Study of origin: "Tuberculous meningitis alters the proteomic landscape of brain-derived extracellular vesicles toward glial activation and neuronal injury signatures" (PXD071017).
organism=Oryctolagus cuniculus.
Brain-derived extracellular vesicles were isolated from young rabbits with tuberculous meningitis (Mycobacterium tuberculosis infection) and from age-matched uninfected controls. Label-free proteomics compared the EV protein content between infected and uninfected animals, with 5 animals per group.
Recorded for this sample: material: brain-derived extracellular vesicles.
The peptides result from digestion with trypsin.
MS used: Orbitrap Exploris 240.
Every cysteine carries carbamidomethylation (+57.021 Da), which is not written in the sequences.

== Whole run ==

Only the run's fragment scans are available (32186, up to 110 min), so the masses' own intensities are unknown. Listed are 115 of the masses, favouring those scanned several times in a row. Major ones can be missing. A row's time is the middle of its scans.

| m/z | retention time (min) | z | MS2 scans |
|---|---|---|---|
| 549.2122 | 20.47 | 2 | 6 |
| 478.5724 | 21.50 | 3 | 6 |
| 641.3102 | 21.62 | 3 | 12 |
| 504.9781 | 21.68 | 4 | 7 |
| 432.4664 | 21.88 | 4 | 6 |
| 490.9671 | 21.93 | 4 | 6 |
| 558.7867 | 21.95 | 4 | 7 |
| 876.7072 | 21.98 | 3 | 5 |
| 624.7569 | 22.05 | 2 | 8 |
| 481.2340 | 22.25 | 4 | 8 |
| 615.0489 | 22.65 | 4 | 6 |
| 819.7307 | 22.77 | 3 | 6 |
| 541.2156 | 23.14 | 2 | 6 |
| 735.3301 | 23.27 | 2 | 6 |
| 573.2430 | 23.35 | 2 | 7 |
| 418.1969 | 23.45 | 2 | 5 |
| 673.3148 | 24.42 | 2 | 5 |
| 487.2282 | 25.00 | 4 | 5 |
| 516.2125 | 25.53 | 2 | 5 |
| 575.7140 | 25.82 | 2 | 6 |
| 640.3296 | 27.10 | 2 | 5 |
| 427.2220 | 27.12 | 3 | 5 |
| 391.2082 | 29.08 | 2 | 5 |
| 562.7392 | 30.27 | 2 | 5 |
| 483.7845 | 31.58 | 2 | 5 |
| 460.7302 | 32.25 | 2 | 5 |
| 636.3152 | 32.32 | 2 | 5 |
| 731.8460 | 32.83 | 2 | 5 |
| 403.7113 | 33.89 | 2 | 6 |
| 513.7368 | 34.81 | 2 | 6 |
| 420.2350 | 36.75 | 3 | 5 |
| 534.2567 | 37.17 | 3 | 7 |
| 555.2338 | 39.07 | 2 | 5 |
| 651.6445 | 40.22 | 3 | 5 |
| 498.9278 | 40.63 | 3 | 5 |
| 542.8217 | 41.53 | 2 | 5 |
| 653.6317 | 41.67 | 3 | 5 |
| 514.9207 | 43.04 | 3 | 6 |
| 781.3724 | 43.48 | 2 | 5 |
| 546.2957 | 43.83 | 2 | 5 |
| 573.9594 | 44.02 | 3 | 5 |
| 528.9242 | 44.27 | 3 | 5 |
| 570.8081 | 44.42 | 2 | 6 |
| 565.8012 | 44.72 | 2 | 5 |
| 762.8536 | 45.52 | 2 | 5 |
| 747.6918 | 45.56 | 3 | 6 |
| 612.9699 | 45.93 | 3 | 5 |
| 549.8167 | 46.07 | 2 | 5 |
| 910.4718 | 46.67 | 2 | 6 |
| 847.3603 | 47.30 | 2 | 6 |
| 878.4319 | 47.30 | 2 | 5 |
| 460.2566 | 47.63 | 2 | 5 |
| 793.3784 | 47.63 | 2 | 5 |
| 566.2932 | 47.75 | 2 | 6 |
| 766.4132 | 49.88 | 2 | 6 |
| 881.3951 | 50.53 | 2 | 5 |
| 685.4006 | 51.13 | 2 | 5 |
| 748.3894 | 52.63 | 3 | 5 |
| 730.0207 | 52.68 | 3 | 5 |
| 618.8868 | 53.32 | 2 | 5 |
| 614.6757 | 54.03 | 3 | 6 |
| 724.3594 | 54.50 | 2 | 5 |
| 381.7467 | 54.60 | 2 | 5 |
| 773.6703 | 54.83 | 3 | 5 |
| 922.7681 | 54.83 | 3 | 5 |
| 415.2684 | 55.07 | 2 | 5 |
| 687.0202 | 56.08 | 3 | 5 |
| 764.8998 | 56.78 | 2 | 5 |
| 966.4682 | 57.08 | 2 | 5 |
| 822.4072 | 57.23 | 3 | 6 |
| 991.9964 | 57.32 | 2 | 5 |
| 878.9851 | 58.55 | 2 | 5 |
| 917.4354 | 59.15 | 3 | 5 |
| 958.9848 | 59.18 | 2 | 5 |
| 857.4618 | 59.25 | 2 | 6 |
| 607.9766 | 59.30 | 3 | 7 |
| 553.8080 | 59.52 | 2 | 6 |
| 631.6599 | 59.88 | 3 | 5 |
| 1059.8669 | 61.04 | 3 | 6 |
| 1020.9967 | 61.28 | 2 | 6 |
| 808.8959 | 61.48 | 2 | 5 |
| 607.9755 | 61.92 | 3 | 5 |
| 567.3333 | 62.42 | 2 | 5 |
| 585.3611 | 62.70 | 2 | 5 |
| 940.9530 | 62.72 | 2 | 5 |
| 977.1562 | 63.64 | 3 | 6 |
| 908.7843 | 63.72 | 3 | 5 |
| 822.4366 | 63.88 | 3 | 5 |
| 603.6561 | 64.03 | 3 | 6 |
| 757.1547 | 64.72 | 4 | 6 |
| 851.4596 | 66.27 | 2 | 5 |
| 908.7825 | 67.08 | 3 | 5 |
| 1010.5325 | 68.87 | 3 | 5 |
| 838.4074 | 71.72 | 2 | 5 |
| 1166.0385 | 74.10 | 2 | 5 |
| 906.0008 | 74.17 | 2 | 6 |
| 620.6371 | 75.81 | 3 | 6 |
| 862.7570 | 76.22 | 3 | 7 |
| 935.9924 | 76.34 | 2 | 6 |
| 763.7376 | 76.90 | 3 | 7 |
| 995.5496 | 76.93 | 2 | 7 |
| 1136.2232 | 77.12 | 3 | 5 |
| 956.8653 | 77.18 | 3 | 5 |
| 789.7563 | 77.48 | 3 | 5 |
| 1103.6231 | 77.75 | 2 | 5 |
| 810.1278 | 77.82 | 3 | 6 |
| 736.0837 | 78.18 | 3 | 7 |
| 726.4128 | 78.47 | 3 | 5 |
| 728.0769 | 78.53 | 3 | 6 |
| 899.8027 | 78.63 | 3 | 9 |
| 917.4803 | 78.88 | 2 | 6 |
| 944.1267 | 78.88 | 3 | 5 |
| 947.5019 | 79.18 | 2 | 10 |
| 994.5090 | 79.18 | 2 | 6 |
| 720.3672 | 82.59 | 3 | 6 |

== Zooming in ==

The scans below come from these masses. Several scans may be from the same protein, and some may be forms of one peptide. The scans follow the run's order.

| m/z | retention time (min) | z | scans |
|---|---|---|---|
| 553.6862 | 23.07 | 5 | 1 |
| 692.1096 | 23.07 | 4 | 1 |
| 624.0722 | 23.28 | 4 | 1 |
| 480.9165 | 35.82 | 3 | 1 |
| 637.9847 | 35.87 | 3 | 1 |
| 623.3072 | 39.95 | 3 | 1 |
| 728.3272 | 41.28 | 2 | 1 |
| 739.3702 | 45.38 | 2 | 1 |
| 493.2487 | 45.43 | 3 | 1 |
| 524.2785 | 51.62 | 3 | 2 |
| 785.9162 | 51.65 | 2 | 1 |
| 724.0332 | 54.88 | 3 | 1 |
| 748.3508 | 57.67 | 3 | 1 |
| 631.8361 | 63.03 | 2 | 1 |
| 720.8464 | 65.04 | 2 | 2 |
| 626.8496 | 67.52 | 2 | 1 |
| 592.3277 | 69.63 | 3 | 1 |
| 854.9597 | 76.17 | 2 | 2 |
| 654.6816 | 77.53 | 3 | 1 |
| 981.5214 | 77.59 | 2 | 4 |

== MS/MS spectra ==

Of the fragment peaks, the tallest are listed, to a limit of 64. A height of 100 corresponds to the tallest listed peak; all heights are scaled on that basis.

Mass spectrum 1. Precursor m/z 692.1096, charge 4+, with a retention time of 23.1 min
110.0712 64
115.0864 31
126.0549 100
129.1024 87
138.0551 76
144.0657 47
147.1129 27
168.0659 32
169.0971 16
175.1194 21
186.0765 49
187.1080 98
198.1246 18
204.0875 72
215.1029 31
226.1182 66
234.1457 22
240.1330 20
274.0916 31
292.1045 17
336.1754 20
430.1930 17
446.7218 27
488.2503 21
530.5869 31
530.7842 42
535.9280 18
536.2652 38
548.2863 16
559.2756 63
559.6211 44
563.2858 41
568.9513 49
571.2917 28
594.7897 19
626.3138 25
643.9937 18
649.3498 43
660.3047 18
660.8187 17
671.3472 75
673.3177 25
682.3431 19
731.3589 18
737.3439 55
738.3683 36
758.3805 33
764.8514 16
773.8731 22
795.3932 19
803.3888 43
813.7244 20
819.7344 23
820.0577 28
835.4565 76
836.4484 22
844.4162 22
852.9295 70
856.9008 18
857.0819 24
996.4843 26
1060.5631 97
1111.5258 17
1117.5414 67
Fragment ions:
147.1129  y1
234.1457  y2
649.3498  y7
835.4565  y9
1060.5631  y11
530.7842  y11 2+
571.2917  b5
446.7218  b8 2+
626.3138  b12 2+
803.3888  b15 2+
535.9280  b15 3+
852.9295  b16 2+
568.9513  b16 3+
643.9937  b18 3+
844.4162  b25 3+
129.1024  y1-H2O
110.0712  immonium H
536.2652  b15 3+ isotope
Ranked matches: {"DRGNKPSHGSSKPQEVPQSVTATAASK picked at isotope +1": 0.90}
Protein: Neurobeachin (NBEA, G1TEJ6)

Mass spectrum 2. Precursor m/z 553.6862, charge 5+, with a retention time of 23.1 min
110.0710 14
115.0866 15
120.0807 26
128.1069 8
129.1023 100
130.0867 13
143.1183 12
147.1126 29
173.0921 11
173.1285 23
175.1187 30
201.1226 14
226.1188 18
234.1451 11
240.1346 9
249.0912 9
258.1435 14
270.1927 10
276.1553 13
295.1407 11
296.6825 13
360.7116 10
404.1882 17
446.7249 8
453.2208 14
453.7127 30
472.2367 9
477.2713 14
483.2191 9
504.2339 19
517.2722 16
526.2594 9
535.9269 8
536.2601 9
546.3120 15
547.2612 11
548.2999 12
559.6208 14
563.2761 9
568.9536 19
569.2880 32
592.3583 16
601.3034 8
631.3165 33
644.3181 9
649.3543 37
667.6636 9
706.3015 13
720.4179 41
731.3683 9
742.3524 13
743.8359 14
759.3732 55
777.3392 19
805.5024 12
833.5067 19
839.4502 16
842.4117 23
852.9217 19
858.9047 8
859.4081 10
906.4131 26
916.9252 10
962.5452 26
Fragment ions:
147.1126  y1
234.1451  y2
477.2713  y5
548.2999  y6
649.3543  y7
446.7249  b8 2+
535.9269  b15 3+
852.9217  b16 2+
568.9536  b16 3+
601.3034  b17 3+
129.1023  y1-H2O
130.0867  y1-NH3
110.0710  immonium H
536.2601  b15 3+ isotope
569.2880  b16 3+ isotope
Ranked matches: {"DRGNKPSHGSSKPQEVPQSVTATAASK": 0.90}
Protein: Neurobeachin (NBEA, G1TEJ6)
Apparently also in the isolation window: VTM(+15.99)QNLNDR/2 at m/z 553.77, with y1 175.1187, b2 201.1226, y3 404.1882, y4 517.2722, y5 631.3165, y6 759.3732, y7 906.4131

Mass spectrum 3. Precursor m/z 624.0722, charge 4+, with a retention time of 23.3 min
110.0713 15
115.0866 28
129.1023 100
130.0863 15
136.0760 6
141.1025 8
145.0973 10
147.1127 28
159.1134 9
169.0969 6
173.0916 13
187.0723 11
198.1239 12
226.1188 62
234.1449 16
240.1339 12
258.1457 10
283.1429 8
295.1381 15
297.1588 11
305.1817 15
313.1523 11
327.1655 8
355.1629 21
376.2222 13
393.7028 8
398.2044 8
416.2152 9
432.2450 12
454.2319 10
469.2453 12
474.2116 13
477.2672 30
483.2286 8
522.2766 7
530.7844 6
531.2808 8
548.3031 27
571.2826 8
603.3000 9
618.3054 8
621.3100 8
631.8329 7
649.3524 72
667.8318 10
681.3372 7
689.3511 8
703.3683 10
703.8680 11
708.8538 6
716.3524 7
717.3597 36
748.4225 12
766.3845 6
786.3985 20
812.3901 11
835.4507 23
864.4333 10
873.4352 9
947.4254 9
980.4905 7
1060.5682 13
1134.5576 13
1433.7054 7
Relative to scan 2, the neutral mass is about 271.13 Da lighter. The peaks in common include scan 2's y1, y2, y5, y6 and y7. Shifted by that mass, divided by the ion's charge: that scan's b16 2+ to 717.3597 (b14 2+ here).
Fragment ions:
147.1127  y1
234.1449  y2
305.1817  y3
376.2222  y4
477.2672  y5
548.3031  y6
649.3524  y7
748.4225  y8
835.4507  y9
1060.5682  y11
530.7844  y11 2+
621.3100  b6
980.4905  b10
603.3000  b12 2+
667.8318  b13 2+
1433.7054  b14
717.3597  b14 2+
873.4352  b17 2+
129.1023  y1-H2O
130.0863  y1-NH3
531.2808  y6-NH3
522.2766  y11-NH3 2+
283.1429  b3-NH3
708.8538  b14-NH3 2+
864.4333  b17-H2O 2+
145.0973  internal-TA-CO
173.0916  internal-TA
198.1239  internal-PQ-CO
226.1188  internal-PQ
295.1381  internal-PQS-H2O
313.1523  internal-PQS
355.1629  internal-PQE
416.2152  internal-QSVT
454.2319  internal-PQEV
110.0713  immonium H
Ranked matches: {"GNKPSHGSSKPQEVPQSVTATAASK": 0.99}
Protein: Neurobeachin (NBEA, G1TEJ6)

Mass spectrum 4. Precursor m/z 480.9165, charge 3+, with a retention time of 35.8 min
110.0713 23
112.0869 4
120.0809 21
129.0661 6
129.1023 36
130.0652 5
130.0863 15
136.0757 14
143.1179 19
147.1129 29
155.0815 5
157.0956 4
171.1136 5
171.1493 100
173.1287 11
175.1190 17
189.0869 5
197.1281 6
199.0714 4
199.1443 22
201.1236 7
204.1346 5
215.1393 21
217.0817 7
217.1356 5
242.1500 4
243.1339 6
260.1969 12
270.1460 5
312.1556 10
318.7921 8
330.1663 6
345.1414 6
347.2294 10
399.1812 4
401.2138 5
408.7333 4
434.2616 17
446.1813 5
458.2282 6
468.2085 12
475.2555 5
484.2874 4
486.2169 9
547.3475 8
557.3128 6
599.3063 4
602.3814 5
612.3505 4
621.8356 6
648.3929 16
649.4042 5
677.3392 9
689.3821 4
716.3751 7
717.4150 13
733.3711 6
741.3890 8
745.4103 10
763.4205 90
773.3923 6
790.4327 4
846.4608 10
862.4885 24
Fragment ions:
147.1129  y1
260.1969  y2
484.2874  y4
612.3505  y5
741.3890  y6
129.1023  y1-H2O
130.0863  y1-NH3
110.0713  immonium H
Ranked matches: {"EELQSLEQSHLK": 0.90}
Protein: RB1-inducible coiled-coil protein 1 (RB1CC1, A0A5F9CNX7)
Apparently also in the isolation window: VVDTLSSIK/2 at m/z 481.28, with b2 199.1443, y3 347.2294, y4 434.2616, y5 547.3475, y6 648.3929, y7 763.4205, y8 862.4885

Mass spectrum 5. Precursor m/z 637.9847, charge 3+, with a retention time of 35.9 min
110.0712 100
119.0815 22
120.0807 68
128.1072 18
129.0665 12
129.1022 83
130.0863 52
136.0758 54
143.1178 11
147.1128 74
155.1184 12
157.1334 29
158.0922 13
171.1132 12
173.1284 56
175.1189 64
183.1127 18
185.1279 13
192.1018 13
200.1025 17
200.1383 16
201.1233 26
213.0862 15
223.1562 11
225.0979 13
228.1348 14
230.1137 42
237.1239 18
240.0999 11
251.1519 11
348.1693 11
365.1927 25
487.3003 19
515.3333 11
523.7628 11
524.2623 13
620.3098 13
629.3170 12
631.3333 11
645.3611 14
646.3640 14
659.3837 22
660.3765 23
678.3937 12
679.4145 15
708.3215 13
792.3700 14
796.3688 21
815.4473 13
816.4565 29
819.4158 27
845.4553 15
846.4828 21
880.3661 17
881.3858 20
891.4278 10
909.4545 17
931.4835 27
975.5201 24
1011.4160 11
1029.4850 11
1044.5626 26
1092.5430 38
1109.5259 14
Fragment ions:
147.1128  y1
631.3333  y5
891.4278  y7
1109.5259  y9
201.1233  b2
129.1022  y1-H2O
130.0863  y1-NH3
183.1127  b2-H2O
173.1284  a2
110.0712  immonium H
120.0807  immonium F
Ranked matches: {"VTSLHHQAFEMEQNLK": 0.90}
Protein: RB1-inducible coiled-coil protein 1 (RB1CC1, A0A5F9CNX7)

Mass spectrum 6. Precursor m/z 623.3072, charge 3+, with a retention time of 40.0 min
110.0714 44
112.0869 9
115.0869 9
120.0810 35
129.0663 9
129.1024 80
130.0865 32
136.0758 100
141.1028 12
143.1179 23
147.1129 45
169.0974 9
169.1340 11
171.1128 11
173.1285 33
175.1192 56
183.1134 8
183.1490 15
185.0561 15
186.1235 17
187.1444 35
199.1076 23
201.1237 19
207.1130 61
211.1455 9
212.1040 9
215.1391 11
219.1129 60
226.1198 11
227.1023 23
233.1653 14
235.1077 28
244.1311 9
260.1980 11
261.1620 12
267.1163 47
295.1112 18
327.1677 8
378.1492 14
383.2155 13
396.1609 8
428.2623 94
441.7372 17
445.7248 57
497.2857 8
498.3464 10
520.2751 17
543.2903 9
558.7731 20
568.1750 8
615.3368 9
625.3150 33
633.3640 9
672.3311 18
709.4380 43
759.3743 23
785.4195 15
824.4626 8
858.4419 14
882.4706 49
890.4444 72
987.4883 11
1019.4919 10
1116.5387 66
Fragment ions:
175.1192  y1
383.2155  y3
520.2751  y4
633.3640  y5
890.4444  y7
445.7248  y7 2+
1019.4919  y8
1116.5387  y9
558.7731  y9 2+
295.1112  b2
396.1609  b3
378.1492  b3-H2O
267.1163  a2
226.1198  internal-VSG-H2O
244.1311  internal-VSG
110.0714  immonium H
112.0869  immonium R-NH3
136.0758  immonium Y
Ranked matches: {"YMTVSGLPEPCIHHAR": 0.90}
Protein: Guanylate cyclase soluble subunit beta-1 (GUCY1B1, G1SG65)

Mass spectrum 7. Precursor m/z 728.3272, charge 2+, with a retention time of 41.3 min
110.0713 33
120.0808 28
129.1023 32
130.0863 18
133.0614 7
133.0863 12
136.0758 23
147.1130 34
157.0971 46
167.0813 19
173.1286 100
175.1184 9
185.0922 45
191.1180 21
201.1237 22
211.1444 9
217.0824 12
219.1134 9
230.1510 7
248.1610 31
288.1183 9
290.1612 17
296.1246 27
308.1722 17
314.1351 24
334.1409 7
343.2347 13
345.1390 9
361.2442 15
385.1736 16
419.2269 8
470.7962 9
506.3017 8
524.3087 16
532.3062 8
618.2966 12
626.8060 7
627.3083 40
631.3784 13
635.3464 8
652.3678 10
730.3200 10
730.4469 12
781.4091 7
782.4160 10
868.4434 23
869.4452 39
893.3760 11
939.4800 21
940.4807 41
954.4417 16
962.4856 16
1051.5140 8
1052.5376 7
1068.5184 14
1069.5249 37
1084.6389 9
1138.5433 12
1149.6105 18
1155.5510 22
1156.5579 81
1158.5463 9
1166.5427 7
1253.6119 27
Fragment ions:
147.1130  y1
343.2347  y3
506.3017  y4
635.3464  y5
962.4856  y8
219.1134  b2
334.1409  b3
129.1023  y1-H2O
130.0863  y1-NH3
191.1180  a2
120.0808  immonium F
136.0758  immonium Y
Ranked matches: {"AFDCPETEYPVK": 0.90}
Protein: Nardilysin (NRDC, G1U5W5)

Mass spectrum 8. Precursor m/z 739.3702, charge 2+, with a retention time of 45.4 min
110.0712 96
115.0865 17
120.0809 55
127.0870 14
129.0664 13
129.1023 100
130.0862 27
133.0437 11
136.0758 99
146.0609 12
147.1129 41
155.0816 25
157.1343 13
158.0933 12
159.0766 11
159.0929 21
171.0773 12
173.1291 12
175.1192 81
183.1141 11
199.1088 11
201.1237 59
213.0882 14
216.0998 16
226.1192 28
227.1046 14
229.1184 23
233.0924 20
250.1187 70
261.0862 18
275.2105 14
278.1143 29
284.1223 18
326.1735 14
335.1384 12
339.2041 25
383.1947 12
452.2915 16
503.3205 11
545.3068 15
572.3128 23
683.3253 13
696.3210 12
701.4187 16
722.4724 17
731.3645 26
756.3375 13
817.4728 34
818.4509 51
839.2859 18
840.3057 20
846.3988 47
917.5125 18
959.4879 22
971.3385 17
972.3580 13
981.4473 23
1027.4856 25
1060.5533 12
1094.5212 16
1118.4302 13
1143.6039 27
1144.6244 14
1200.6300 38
Fragment ions:
147.1129  y1
275.2105  y2
503.3205  y4
818.4509  y6
917.5125  y7
1143.6039  y9
572.3128  y9 2+
1200.6300  y10
278.1143  b2
335.1384  b3
129.1023  y1-H2O
130.0862  y1-NH3
261.0862  b2-NH3
250.1187  a2
326.1735  internal-PEV
383.1947  internal-GPEV
136.0758  immonium Y
159.0929  immonium W
Ranked matches: {"NYGPEVWEDIKK": 0.99}
Protein: Guanylate cyclase soluble subunit beta-1 (GUCY1B1, G1SG65)

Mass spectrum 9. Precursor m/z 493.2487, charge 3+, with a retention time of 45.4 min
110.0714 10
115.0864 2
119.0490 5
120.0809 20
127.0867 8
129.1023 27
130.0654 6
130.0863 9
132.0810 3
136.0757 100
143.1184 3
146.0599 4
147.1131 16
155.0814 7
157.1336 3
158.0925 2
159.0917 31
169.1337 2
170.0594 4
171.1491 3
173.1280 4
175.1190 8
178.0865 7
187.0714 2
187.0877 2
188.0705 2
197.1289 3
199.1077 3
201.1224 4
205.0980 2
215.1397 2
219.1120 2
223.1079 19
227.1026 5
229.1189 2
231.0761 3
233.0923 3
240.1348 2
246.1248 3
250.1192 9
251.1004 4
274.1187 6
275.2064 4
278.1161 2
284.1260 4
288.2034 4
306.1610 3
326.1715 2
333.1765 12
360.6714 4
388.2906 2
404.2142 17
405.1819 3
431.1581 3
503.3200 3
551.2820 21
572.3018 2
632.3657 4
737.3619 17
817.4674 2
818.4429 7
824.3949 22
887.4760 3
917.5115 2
Same neutral mass as scan 8, at another charge and at about the same time. Recurring here: that scan's b2, y1, y2, y4, y6, y7 and y9 2+.
Fragment ions:
147.1131  y1
275.2064  y2
388.2906  y3
503.3200  y4
632.3657  y5
818.4429  y6
917.5115  y7
572.3018  y9 2+
278.1161  b2
129.1023  y1-H2O
130.0863  y1-NH3
250.1192  a2
284.1260  internal-GPE
326.1715  internal-PEV
431.1581  internal-WED
136.0757  immonium Y
159.0917  immonium W
Ranked matches: {"NYGPEVWEDIKK": 0.99}
Protein: Guanylate cyclase soluble subunit beta-1 (GUCY1B1, G1SG65)
Apparently also in the isolation window: YSWFAGEK/2 at m/z 494.23, with y3 333.1765, y4 404.2142, y5 551.2820, y6 737.3619, y7 824.3949

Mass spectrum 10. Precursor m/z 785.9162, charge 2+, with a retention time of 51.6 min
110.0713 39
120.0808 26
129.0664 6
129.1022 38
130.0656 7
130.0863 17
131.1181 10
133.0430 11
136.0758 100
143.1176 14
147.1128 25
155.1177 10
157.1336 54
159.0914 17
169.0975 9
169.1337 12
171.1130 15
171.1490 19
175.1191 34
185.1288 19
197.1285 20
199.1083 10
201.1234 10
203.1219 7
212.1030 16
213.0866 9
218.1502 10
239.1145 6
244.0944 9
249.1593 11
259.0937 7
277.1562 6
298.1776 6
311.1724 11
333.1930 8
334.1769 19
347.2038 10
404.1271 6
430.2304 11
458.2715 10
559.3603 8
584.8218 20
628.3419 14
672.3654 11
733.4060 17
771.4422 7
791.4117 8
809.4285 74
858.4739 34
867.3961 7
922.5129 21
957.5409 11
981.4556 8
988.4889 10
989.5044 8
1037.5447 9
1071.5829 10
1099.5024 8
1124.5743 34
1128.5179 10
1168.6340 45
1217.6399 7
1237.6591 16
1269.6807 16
Fragment ions:
175.1191  y1
347.2038  y3
809.4285  y7
922.5129  y8
1037.5447  y9
1124.5743  y10
1237.6591  y11
171.1130  b2
334.1769  b3
791.4117  y7-H2O
143.1176  a2
110.0713  immonium H
136.0758  immonium Y
Ranked matches: {"GLYLSDIPLHDATR": 0.99}
Protein: Guanylate cyclase soluble subunit beta-1 (GUCY1B1, G1SG65)

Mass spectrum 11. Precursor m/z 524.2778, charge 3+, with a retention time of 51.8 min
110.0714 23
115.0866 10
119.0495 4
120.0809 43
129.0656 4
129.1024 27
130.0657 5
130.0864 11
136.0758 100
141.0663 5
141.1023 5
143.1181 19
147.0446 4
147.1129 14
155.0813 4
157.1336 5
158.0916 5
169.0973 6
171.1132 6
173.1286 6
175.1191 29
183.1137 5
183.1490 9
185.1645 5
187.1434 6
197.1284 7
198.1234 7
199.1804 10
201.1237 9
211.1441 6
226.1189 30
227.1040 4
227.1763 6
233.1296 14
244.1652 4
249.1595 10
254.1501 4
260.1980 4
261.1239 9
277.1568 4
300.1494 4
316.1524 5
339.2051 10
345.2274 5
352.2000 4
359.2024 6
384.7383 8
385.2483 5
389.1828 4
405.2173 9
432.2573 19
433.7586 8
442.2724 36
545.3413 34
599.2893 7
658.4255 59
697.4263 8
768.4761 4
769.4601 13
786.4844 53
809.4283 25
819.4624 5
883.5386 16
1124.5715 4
The same neutral mass as scan 10, at another charge and at about the same time. The peaks in common include scan 10's b2, y1, y7 and y10.
Fragment ions:
175.1191  y1
599.2893  y5
300.1494  y5 2+
809.4283  y7
405.2173  y7 2+
1124.5715  y10
171.1132  b2
158.0916  y1-NH3
143.1181  a2
316.1524  internal-LSD
110.0714  immonium H
136.0758  immonium Y
Ranked matches: {"GLYLSDIPLHDATR": 0.90}
Protein: Guanylate cyclase soluble subunit beta-1 (GUCY1B1, G1SG65)
Apparently also in the isolation window: YPQLLSGIR/2 at m/z 523.80, with b2 261.1239, y3 345.2274, b3 389.1828, y4 432.2573, y5 545.3413, y6 658.4255, y7 786.4844, y8 883.5386

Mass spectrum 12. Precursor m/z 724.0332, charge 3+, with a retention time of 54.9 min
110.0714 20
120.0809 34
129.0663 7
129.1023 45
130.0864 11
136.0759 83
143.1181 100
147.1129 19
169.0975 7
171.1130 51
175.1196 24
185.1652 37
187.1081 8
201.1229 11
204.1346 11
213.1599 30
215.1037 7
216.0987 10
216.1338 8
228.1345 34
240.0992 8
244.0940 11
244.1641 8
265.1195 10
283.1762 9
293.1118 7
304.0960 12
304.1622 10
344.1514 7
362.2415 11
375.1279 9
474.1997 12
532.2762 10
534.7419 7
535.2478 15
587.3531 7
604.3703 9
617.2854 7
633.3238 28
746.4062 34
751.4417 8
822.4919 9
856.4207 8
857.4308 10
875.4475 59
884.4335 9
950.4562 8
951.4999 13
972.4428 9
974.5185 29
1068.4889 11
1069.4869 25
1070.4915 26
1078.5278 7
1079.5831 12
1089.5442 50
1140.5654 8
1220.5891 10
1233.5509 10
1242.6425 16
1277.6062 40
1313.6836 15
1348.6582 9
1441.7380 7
Fragment ions: -
Ranked matches: none found
A peptide near this m/z would explain some peaks: VAGMDVELTVEER/2 at m/z 724.36, with b2 171.1130, y1 175.1196, b3 228.1345, y2 304.1622, b5 474.1997, y4 532.2762, y5 633.3238, y6 746.4062, y7 875.4475, y8 974.5185, y9 1089.5442, y10 1220.5891, y11 1277.6062

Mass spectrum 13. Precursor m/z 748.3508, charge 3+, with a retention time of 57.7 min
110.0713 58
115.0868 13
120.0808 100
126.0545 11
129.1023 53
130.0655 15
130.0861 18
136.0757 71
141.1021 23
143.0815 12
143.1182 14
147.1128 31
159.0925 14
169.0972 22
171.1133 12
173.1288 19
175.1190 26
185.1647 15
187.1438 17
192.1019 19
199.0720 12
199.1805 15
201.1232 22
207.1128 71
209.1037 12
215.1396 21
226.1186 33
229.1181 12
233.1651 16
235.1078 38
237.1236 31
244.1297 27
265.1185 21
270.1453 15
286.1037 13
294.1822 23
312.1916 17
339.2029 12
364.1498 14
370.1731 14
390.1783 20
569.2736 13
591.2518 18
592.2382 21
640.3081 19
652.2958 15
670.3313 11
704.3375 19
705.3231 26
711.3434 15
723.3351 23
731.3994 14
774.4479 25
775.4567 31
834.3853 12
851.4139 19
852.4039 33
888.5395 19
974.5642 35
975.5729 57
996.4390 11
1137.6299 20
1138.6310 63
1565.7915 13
Fragment ions:
390.1783  y3
591.2518  y5
704.3375  y6
851.4139  y7
265.1185  b2
705.3231  b7
235.1078  y2-H2O
834.3853  y7-NH3
237.1236  a2
370.1731  internal-PSGQ
110.0713  immonium H
120.0808  immonium F
136.0757  immonium Y
Ranked matches: {"YTPSGQAGAAASESLFISNHAY picked at isotope +1": 0.90}
Protein: Fructose-bisphosphate aldolase A (ALDOA, P00883)
Apparently also in the isolation window: AATLYSITIQGVTR/2 at m/z 747.42, with b2 143.0815, y1 175.1190, b3 244.1297, y7 774.4479, y9 974.5642, y10 1137.6299

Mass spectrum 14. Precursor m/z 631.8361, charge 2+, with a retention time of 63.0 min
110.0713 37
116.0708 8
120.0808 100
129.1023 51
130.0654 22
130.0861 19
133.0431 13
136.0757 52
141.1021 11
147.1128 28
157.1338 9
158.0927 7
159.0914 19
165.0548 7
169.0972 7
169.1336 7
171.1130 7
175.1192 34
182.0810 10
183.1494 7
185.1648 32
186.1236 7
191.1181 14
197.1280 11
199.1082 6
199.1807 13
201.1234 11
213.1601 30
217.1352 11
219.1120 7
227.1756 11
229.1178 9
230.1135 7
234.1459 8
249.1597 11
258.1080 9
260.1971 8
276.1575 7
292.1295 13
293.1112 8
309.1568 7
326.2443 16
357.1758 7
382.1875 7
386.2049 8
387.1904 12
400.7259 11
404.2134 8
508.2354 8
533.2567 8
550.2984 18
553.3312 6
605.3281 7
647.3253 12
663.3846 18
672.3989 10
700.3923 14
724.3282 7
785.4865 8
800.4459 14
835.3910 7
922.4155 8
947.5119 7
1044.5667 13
Fragment ions:
175.1192  y1
550.2984  y4
663.3846  y5
800.4459  y6
400.7259  y6 2+
947.5119  y7
1044.5667  y8
219.1120  b2
158.0927  y1-NH3
191.1181  a2
382.1875  internal-PFH
110.0713  immonium H
120.0808  immonium F
Ranked matches: {"AFPFHIIFDR": 0.99}
Protein: Guanylate cyclase soluble subunit beta-1 (GUCY1B1, G1SG65)

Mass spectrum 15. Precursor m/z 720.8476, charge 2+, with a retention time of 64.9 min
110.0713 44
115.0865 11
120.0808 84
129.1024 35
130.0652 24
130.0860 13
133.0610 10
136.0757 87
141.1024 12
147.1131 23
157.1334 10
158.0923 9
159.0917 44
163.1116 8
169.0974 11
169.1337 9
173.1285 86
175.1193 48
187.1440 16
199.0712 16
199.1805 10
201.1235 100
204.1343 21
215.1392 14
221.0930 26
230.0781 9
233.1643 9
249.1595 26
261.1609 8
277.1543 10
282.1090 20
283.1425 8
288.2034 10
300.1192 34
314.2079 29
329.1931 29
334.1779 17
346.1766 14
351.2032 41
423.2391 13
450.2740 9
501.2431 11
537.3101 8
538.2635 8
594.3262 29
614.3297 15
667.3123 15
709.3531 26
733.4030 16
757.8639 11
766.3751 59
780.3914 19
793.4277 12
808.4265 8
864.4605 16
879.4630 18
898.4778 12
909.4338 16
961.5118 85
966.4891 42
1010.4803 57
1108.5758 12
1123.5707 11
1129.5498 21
Fragment ions:
175.1193  y1
423.2391  y3
538.2635  y4
667.3123  y5
780.3914  y6
909.4338  y7
1010.4803  y8
1123.5707  y9
158.0923  y1-NH3
199.0712  b2-H2O
300.1192  b3-H2O
120.0808  immonium F
Ranked matches: {"DTTITEIEDTFR": 0.99}
Protein: V-type proton ATPase subunit F (ATP6V1F, G1T6S6)

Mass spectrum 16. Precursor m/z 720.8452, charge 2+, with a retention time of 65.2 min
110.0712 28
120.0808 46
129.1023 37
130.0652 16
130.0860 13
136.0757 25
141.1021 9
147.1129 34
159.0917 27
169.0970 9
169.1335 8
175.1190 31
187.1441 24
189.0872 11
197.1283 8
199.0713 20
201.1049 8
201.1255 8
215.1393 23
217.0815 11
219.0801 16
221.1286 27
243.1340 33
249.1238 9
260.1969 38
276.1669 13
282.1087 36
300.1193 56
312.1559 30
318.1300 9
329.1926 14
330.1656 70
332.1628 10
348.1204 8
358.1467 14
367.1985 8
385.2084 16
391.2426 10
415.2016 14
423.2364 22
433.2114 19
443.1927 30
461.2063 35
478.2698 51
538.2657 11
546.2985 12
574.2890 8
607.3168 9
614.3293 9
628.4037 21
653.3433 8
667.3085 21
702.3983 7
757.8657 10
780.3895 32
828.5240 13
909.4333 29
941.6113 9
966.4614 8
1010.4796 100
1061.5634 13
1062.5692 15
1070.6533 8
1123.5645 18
The same precursor as scan 15 and at about the same time. Shared peaks include scan 15's y1, y3, y4, y5, y6, y7, y8 and y9.
Fragment ions:
175.1190  y1
423.2364  y3
538.2657  y4
667.3085  y5
780.3895  y6
909.4333  y7
1010.4796  y8
1123.5645  y9
217.0815  b2
318.1300  b3
199.0713  b2-H2O
300.1193  b3-H2O
189.0872  a2
120.0808  immonium F
Ranked matches: {"DTTITEIEDTFR": 0.99}
Protein: V-type proton ATPase subunit F (ATP6V1F, G1T6S6)

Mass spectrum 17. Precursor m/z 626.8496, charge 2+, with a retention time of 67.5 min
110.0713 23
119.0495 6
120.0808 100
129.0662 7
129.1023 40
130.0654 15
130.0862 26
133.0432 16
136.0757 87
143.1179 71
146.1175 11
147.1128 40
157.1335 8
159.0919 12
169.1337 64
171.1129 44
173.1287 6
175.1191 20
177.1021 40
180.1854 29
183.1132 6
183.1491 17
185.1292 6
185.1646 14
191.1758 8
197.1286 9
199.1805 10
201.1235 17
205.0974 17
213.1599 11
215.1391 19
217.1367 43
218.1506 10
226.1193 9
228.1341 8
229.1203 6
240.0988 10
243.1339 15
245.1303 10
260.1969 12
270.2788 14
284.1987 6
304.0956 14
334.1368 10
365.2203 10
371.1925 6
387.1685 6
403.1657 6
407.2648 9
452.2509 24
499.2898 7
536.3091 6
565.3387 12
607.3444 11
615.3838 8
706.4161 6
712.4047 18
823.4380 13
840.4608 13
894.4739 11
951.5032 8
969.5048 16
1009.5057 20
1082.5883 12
Fragment ions:
147.1128  y1
218.1506  y2
365.2203  y3
452.2509  y4
565.3387  y5
712.4047  y6
840.4608  y7
969.5048  y8
1082.5883  y9
171.1129  b2
284.1987  b3
129.1023  y1-H2O
130.0862  y1-NH3
201.1235  y2-NH3
823.4380  y7-NH3
951.5032  y8-H2O
143.1179  a2
371.1925  internal-LEQ
120.0808  immonium F
Ranked matches: {"AVLEQFLSFAK": 0.99}
Protein: Neurobeachin (NBEA, G1TEJ6)

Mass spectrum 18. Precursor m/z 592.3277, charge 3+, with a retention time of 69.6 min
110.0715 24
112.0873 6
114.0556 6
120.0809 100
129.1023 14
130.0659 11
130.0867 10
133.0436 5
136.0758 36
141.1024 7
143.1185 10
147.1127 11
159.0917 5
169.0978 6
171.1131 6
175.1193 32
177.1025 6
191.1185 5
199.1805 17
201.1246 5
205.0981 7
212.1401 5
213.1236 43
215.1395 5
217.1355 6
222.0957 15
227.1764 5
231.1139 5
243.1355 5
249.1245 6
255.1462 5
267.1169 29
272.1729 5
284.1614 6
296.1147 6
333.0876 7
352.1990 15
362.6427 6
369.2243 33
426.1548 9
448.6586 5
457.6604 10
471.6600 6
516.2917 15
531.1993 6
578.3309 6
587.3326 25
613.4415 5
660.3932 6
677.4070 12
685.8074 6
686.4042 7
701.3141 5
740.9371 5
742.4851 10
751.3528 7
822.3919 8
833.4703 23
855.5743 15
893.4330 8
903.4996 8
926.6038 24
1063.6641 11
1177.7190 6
Fragment ions:
175.1193  y1
613.4415  y5
742.4851  y6
855.5743  y7
926.6038  y8
1063.6641  y9
1177.7190  y10
740.9371  y13 2+
267.1169  a2
110.0715  immonium H
112.0873  immonium R-NH3
120.0809  immonium F
136.0758  immonium Y
Ranked matches: {"MYGFVNHALELLVIR": 0.99}
Protein: Guanylate cyclase soluble subunit beta-1 (GUCY1B1, G1SG65)

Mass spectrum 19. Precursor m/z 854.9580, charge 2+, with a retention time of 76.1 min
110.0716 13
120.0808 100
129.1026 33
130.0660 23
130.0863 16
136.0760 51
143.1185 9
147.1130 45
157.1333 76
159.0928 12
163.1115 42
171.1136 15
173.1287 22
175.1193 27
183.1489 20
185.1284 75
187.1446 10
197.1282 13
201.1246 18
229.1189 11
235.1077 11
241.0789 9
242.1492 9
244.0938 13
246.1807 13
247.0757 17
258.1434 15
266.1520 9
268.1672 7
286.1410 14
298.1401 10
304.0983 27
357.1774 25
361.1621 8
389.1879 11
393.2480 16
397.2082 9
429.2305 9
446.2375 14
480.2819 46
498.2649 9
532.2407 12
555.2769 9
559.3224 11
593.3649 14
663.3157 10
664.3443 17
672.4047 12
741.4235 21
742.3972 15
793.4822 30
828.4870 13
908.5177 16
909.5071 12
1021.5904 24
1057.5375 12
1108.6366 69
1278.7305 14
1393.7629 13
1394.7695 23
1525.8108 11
Fragment ions:
147.1130  y1
246.1807  y2
393.2480  y3
480.2819  y4
593.3649  y5
793.4822  y7
908.5177  y8
1021.5904  y9
1108.6366  y10
1278.7305  y12
1393.7629  y13
185.1284  b2
129.1026  y1-H2O
130.0863  y1-NH3
157.1333  a2
143.1185  internal-GL-CO
171.1136  internal-GL
173.1287  internal-LS-CO
201.1246  internal-LS
229.1189  internal-LD
235.1077  internal-SF
247.0757  internal-MD
258.1434  internal-GLS
286.1410  internal-DGL
304.0983  internal-MDG
120.0808  immonium F
Ranked matches: {"ALMDGLSLDSLLSFVK": 0.90}
Protein: Nardilysin (NRDC, G1U5W5)

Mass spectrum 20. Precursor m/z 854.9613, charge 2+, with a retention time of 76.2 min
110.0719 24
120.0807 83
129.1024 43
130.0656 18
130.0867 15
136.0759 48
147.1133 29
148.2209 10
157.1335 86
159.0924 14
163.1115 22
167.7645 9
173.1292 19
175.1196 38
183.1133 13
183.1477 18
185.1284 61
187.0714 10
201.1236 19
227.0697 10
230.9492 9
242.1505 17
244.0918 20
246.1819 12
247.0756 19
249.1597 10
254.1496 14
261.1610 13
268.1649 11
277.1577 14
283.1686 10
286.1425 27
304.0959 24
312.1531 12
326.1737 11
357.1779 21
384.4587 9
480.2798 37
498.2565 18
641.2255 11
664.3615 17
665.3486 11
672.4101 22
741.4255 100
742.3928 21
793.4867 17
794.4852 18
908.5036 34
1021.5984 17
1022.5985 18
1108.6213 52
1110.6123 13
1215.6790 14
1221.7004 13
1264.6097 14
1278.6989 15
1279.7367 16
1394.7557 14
The same precursor as scan 19 and at about the same time. Shared peaks include scan 19's b2, y1, y2, y4, y7, y8, y9 and y10.
Fragment ions:
147.1133  y1
246.1819  y2
480.2798  y4
793.4867  y7
908.5036  y8
1021.5984  y9
1108.6213  y10
1221.7004  y11
185.1284  b2
129.1024  y1-H2O
130.0867  y1-NH3
157.1335  a2
304.0959  internal-MDG
120.0807  immonium F
1022.5985  y9 isotope
Ranked matches: {"ALMDGLSLDSLLSFVK": 0.99}
Protein: Nardilysin (NRDC, G1U5W5)

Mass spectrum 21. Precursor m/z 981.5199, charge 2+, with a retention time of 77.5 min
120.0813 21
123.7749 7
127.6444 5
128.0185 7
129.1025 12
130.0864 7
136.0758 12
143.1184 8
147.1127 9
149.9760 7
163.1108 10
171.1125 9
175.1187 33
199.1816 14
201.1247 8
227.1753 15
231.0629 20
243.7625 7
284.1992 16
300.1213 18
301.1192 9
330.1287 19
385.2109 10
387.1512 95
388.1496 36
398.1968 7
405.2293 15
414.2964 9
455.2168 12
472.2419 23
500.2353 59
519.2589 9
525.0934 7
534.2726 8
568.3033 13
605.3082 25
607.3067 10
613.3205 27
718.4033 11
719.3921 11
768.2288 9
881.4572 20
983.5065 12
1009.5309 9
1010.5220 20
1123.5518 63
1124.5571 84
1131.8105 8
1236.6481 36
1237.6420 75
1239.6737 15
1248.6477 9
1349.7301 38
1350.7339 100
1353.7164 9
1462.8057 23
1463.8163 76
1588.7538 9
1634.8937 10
Fragment ions:
175.1187  y1
405.2293  y3
534.2726  y4
605.3082  y5
718.4033  y6
881.4572  y7
1009.5309  y8
1123.5518  y9
1236.6481  y10
1349.7301  y11
1462.8057  y12
231.0629  b2
330.1287  b3
387.1512  b4
500.2353  b5
613.3205  b6
472.2419  a5
284.1992  internal-GII
385.2109  internal-DVGI
519.2589  internal-INQY
136.0758  immonium Y
1124.5571  y9 isotope
Ranked matches: {"DDVGIILINQYIAEMVR": 0.99}
Protein: V-type proton ATPase subunit F (ATP6V1F, G1T6S6)

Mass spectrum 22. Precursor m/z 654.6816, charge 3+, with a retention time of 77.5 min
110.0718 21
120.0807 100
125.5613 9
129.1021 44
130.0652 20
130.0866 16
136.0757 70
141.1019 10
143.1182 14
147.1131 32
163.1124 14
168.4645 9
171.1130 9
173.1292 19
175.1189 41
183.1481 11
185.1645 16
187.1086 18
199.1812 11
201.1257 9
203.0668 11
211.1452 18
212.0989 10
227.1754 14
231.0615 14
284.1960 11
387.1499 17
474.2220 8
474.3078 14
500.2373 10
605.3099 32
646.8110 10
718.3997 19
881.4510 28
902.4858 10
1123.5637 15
The same neutral mass as scan 21, at another charge and at about the same time. Recurring here: scan 21's b2, b4, b5, y1, y5, y6, y7 and y9.
Fragment ions:
175.1189  y1
605.3099  y5
718.3997  y6
881.4510  y7
1123.5637  y9
231.0615  b2
387.1499  b4
500.2373  b5
203.0668  a2
284.1960  internal-GII
136.0757  immonium Y
Ranked matches: {"DDVGIILINQYIAEMVR": 0.99}
Protein: V-type proton ATPase subunit F (ATP6V1F, G1T6S6)

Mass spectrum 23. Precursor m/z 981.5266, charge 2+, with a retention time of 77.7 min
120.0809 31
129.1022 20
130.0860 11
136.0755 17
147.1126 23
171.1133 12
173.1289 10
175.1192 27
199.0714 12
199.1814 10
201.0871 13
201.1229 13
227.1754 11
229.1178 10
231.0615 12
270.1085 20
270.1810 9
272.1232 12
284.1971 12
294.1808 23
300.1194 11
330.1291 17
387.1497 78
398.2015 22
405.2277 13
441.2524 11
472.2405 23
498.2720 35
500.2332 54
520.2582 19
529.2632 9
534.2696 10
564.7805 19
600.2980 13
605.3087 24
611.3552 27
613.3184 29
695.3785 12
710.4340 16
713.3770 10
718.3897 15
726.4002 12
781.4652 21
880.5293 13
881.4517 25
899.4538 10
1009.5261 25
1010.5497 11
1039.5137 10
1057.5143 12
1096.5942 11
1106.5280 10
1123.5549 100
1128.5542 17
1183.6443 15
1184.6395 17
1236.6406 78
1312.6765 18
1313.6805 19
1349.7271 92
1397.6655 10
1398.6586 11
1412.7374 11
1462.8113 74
Same precursor as scan 21 and at about the same time. Recurring here: scan 21's y5, y6, y7, y8, y9, y10, y11 and y12.
Fragment ions:
175.1192  y1
405.2277  y3
534.2696  y4
605.3087  y5
718.3897  y6
881.4517  y7
1009.5261  y8
1123.5549  y9
1236.6406  y10
1349.7271  y11
1462.8113  y12
231.0615  b2
330.1291  b3
387.1497  b4
500.2332  b5
613.3184  b6
726.4002  b7
1106.5280  y9-NH3
472.2405  a5
171.1133  internal-GI
199.1814  internal-II-CO
201.0871  internal-AE
227.1754  internal-II
270.1810  internal-VGI
272.1232  internal-DVG
284.1971  internal-GII
136.0755  immonium Y
Ranked matches: {"DDVGIILINQYIAEMVR": 0.99}
Protein: V-type proton ATPase subunit F (ATP6V1F, G1T6S6)
Apparently also in the isolation window: TGPAATTLADSAAAESLVESSEVAVIGFFK/3 at m/z 980.50, with y1 147.1126, y2 294.1808, b5 398.2015, y3 441.2524, y4 498.2720, b7 600.2980, y5 611.3552, b8 713.3770, y7 781.4652, y8 880.5293, b12 1057.5143, b13 1128.5542, y12 1312.6765

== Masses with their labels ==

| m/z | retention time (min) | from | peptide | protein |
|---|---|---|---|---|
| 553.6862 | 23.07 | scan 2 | DRGNKPSHGSSKPQEVPQSVTATAASK | NBEA |
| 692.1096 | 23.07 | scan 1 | DRGNKPSHGSSKPQEVPQSVTATAASK picked at isotope +1 | NBEA |
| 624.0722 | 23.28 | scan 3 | GNKPSHGSSKPQEVPQSVTATAASK | NBEA |
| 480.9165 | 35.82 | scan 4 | EELQSLEQSHLK | RB1CC1 |
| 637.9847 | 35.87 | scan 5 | VTSLHHQAFEMEQNLK | RB1CC1 |
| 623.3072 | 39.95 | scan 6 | YMTVSGLPEPCIHHAR | GUCY1B1 |
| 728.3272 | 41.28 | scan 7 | AFDCPETEYPVK | NRDC |
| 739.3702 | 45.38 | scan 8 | NYGPEVWEDIKK | GUCY1B1 |
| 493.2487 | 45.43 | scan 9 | NYGPEVWEDIKK | GUCY1B1 |
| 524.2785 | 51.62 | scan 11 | GLYLSDIPLHDATR | GUCY1B1 |
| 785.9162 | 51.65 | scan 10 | GLYLSDIPLHDATR | GUCY1B1 |
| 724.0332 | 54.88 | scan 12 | unassigned | - |
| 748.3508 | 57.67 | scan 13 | YTPSGQAGAAASESLFISNHAY picked at isotope +1 | ALDOA |
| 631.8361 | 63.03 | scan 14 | AFPFHIIFDR | GUCY1B1 |
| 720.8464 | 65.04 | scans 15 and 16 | DTTITEIEDTFR | ATP6V1F |
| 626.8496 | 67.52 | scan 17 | AVLEQFLSFAK | NBEA |
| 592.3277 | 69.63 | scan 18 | MYGFVNHALELLVIR | GUCY1B1 |
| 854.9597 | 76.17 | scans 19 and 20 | ALMDGLSLDSLLSFVK | NRDC |
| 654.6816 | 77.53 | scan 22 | DDVGIILINQYIAEMVR | ATP6V1F |
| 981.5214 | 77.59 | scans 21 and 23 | DDVGIILINQYIAEMVR | ATP6V1F |

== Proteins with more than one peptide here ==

- Scans 1, 2, 3 and 17: 3 peptides of Neurobeachin (NBEA, G1TEJ6). These scans cover residues 467-477 and 1391-1417 of its 2845 residues.
- Scans 4 and 5: 2 peptides of RB1-inducible coiled-coil protein 1 (RB1CC1, A0A5F9CNX7). These scans cover residues 973-984 and 1153-1168 of its 1606 residues.
- Scans 6, 8, 9, 10, 11, 14 and 18: 5 peptides of Guanylate cyclase soluble subunit beta-1 (GUCY1B1, G1SG65). These scans cover residues 1-27, 216-225, 337-350 and 479-494 of its 619 residues.
- Scans 7, 19 and 20: 2 peptides of Nardilysin (NRDC, G1U5W5). These scans cover residues 739-750 and 902-917 of its 1219 residues.
- Scans 15, 16, 21, 22 and 23: 2 peptides of V-type proton ATPase subunit F (ATP6V1F, G1T6S6). These scans cover residues 42-53 and 59-75 of its 119 residues.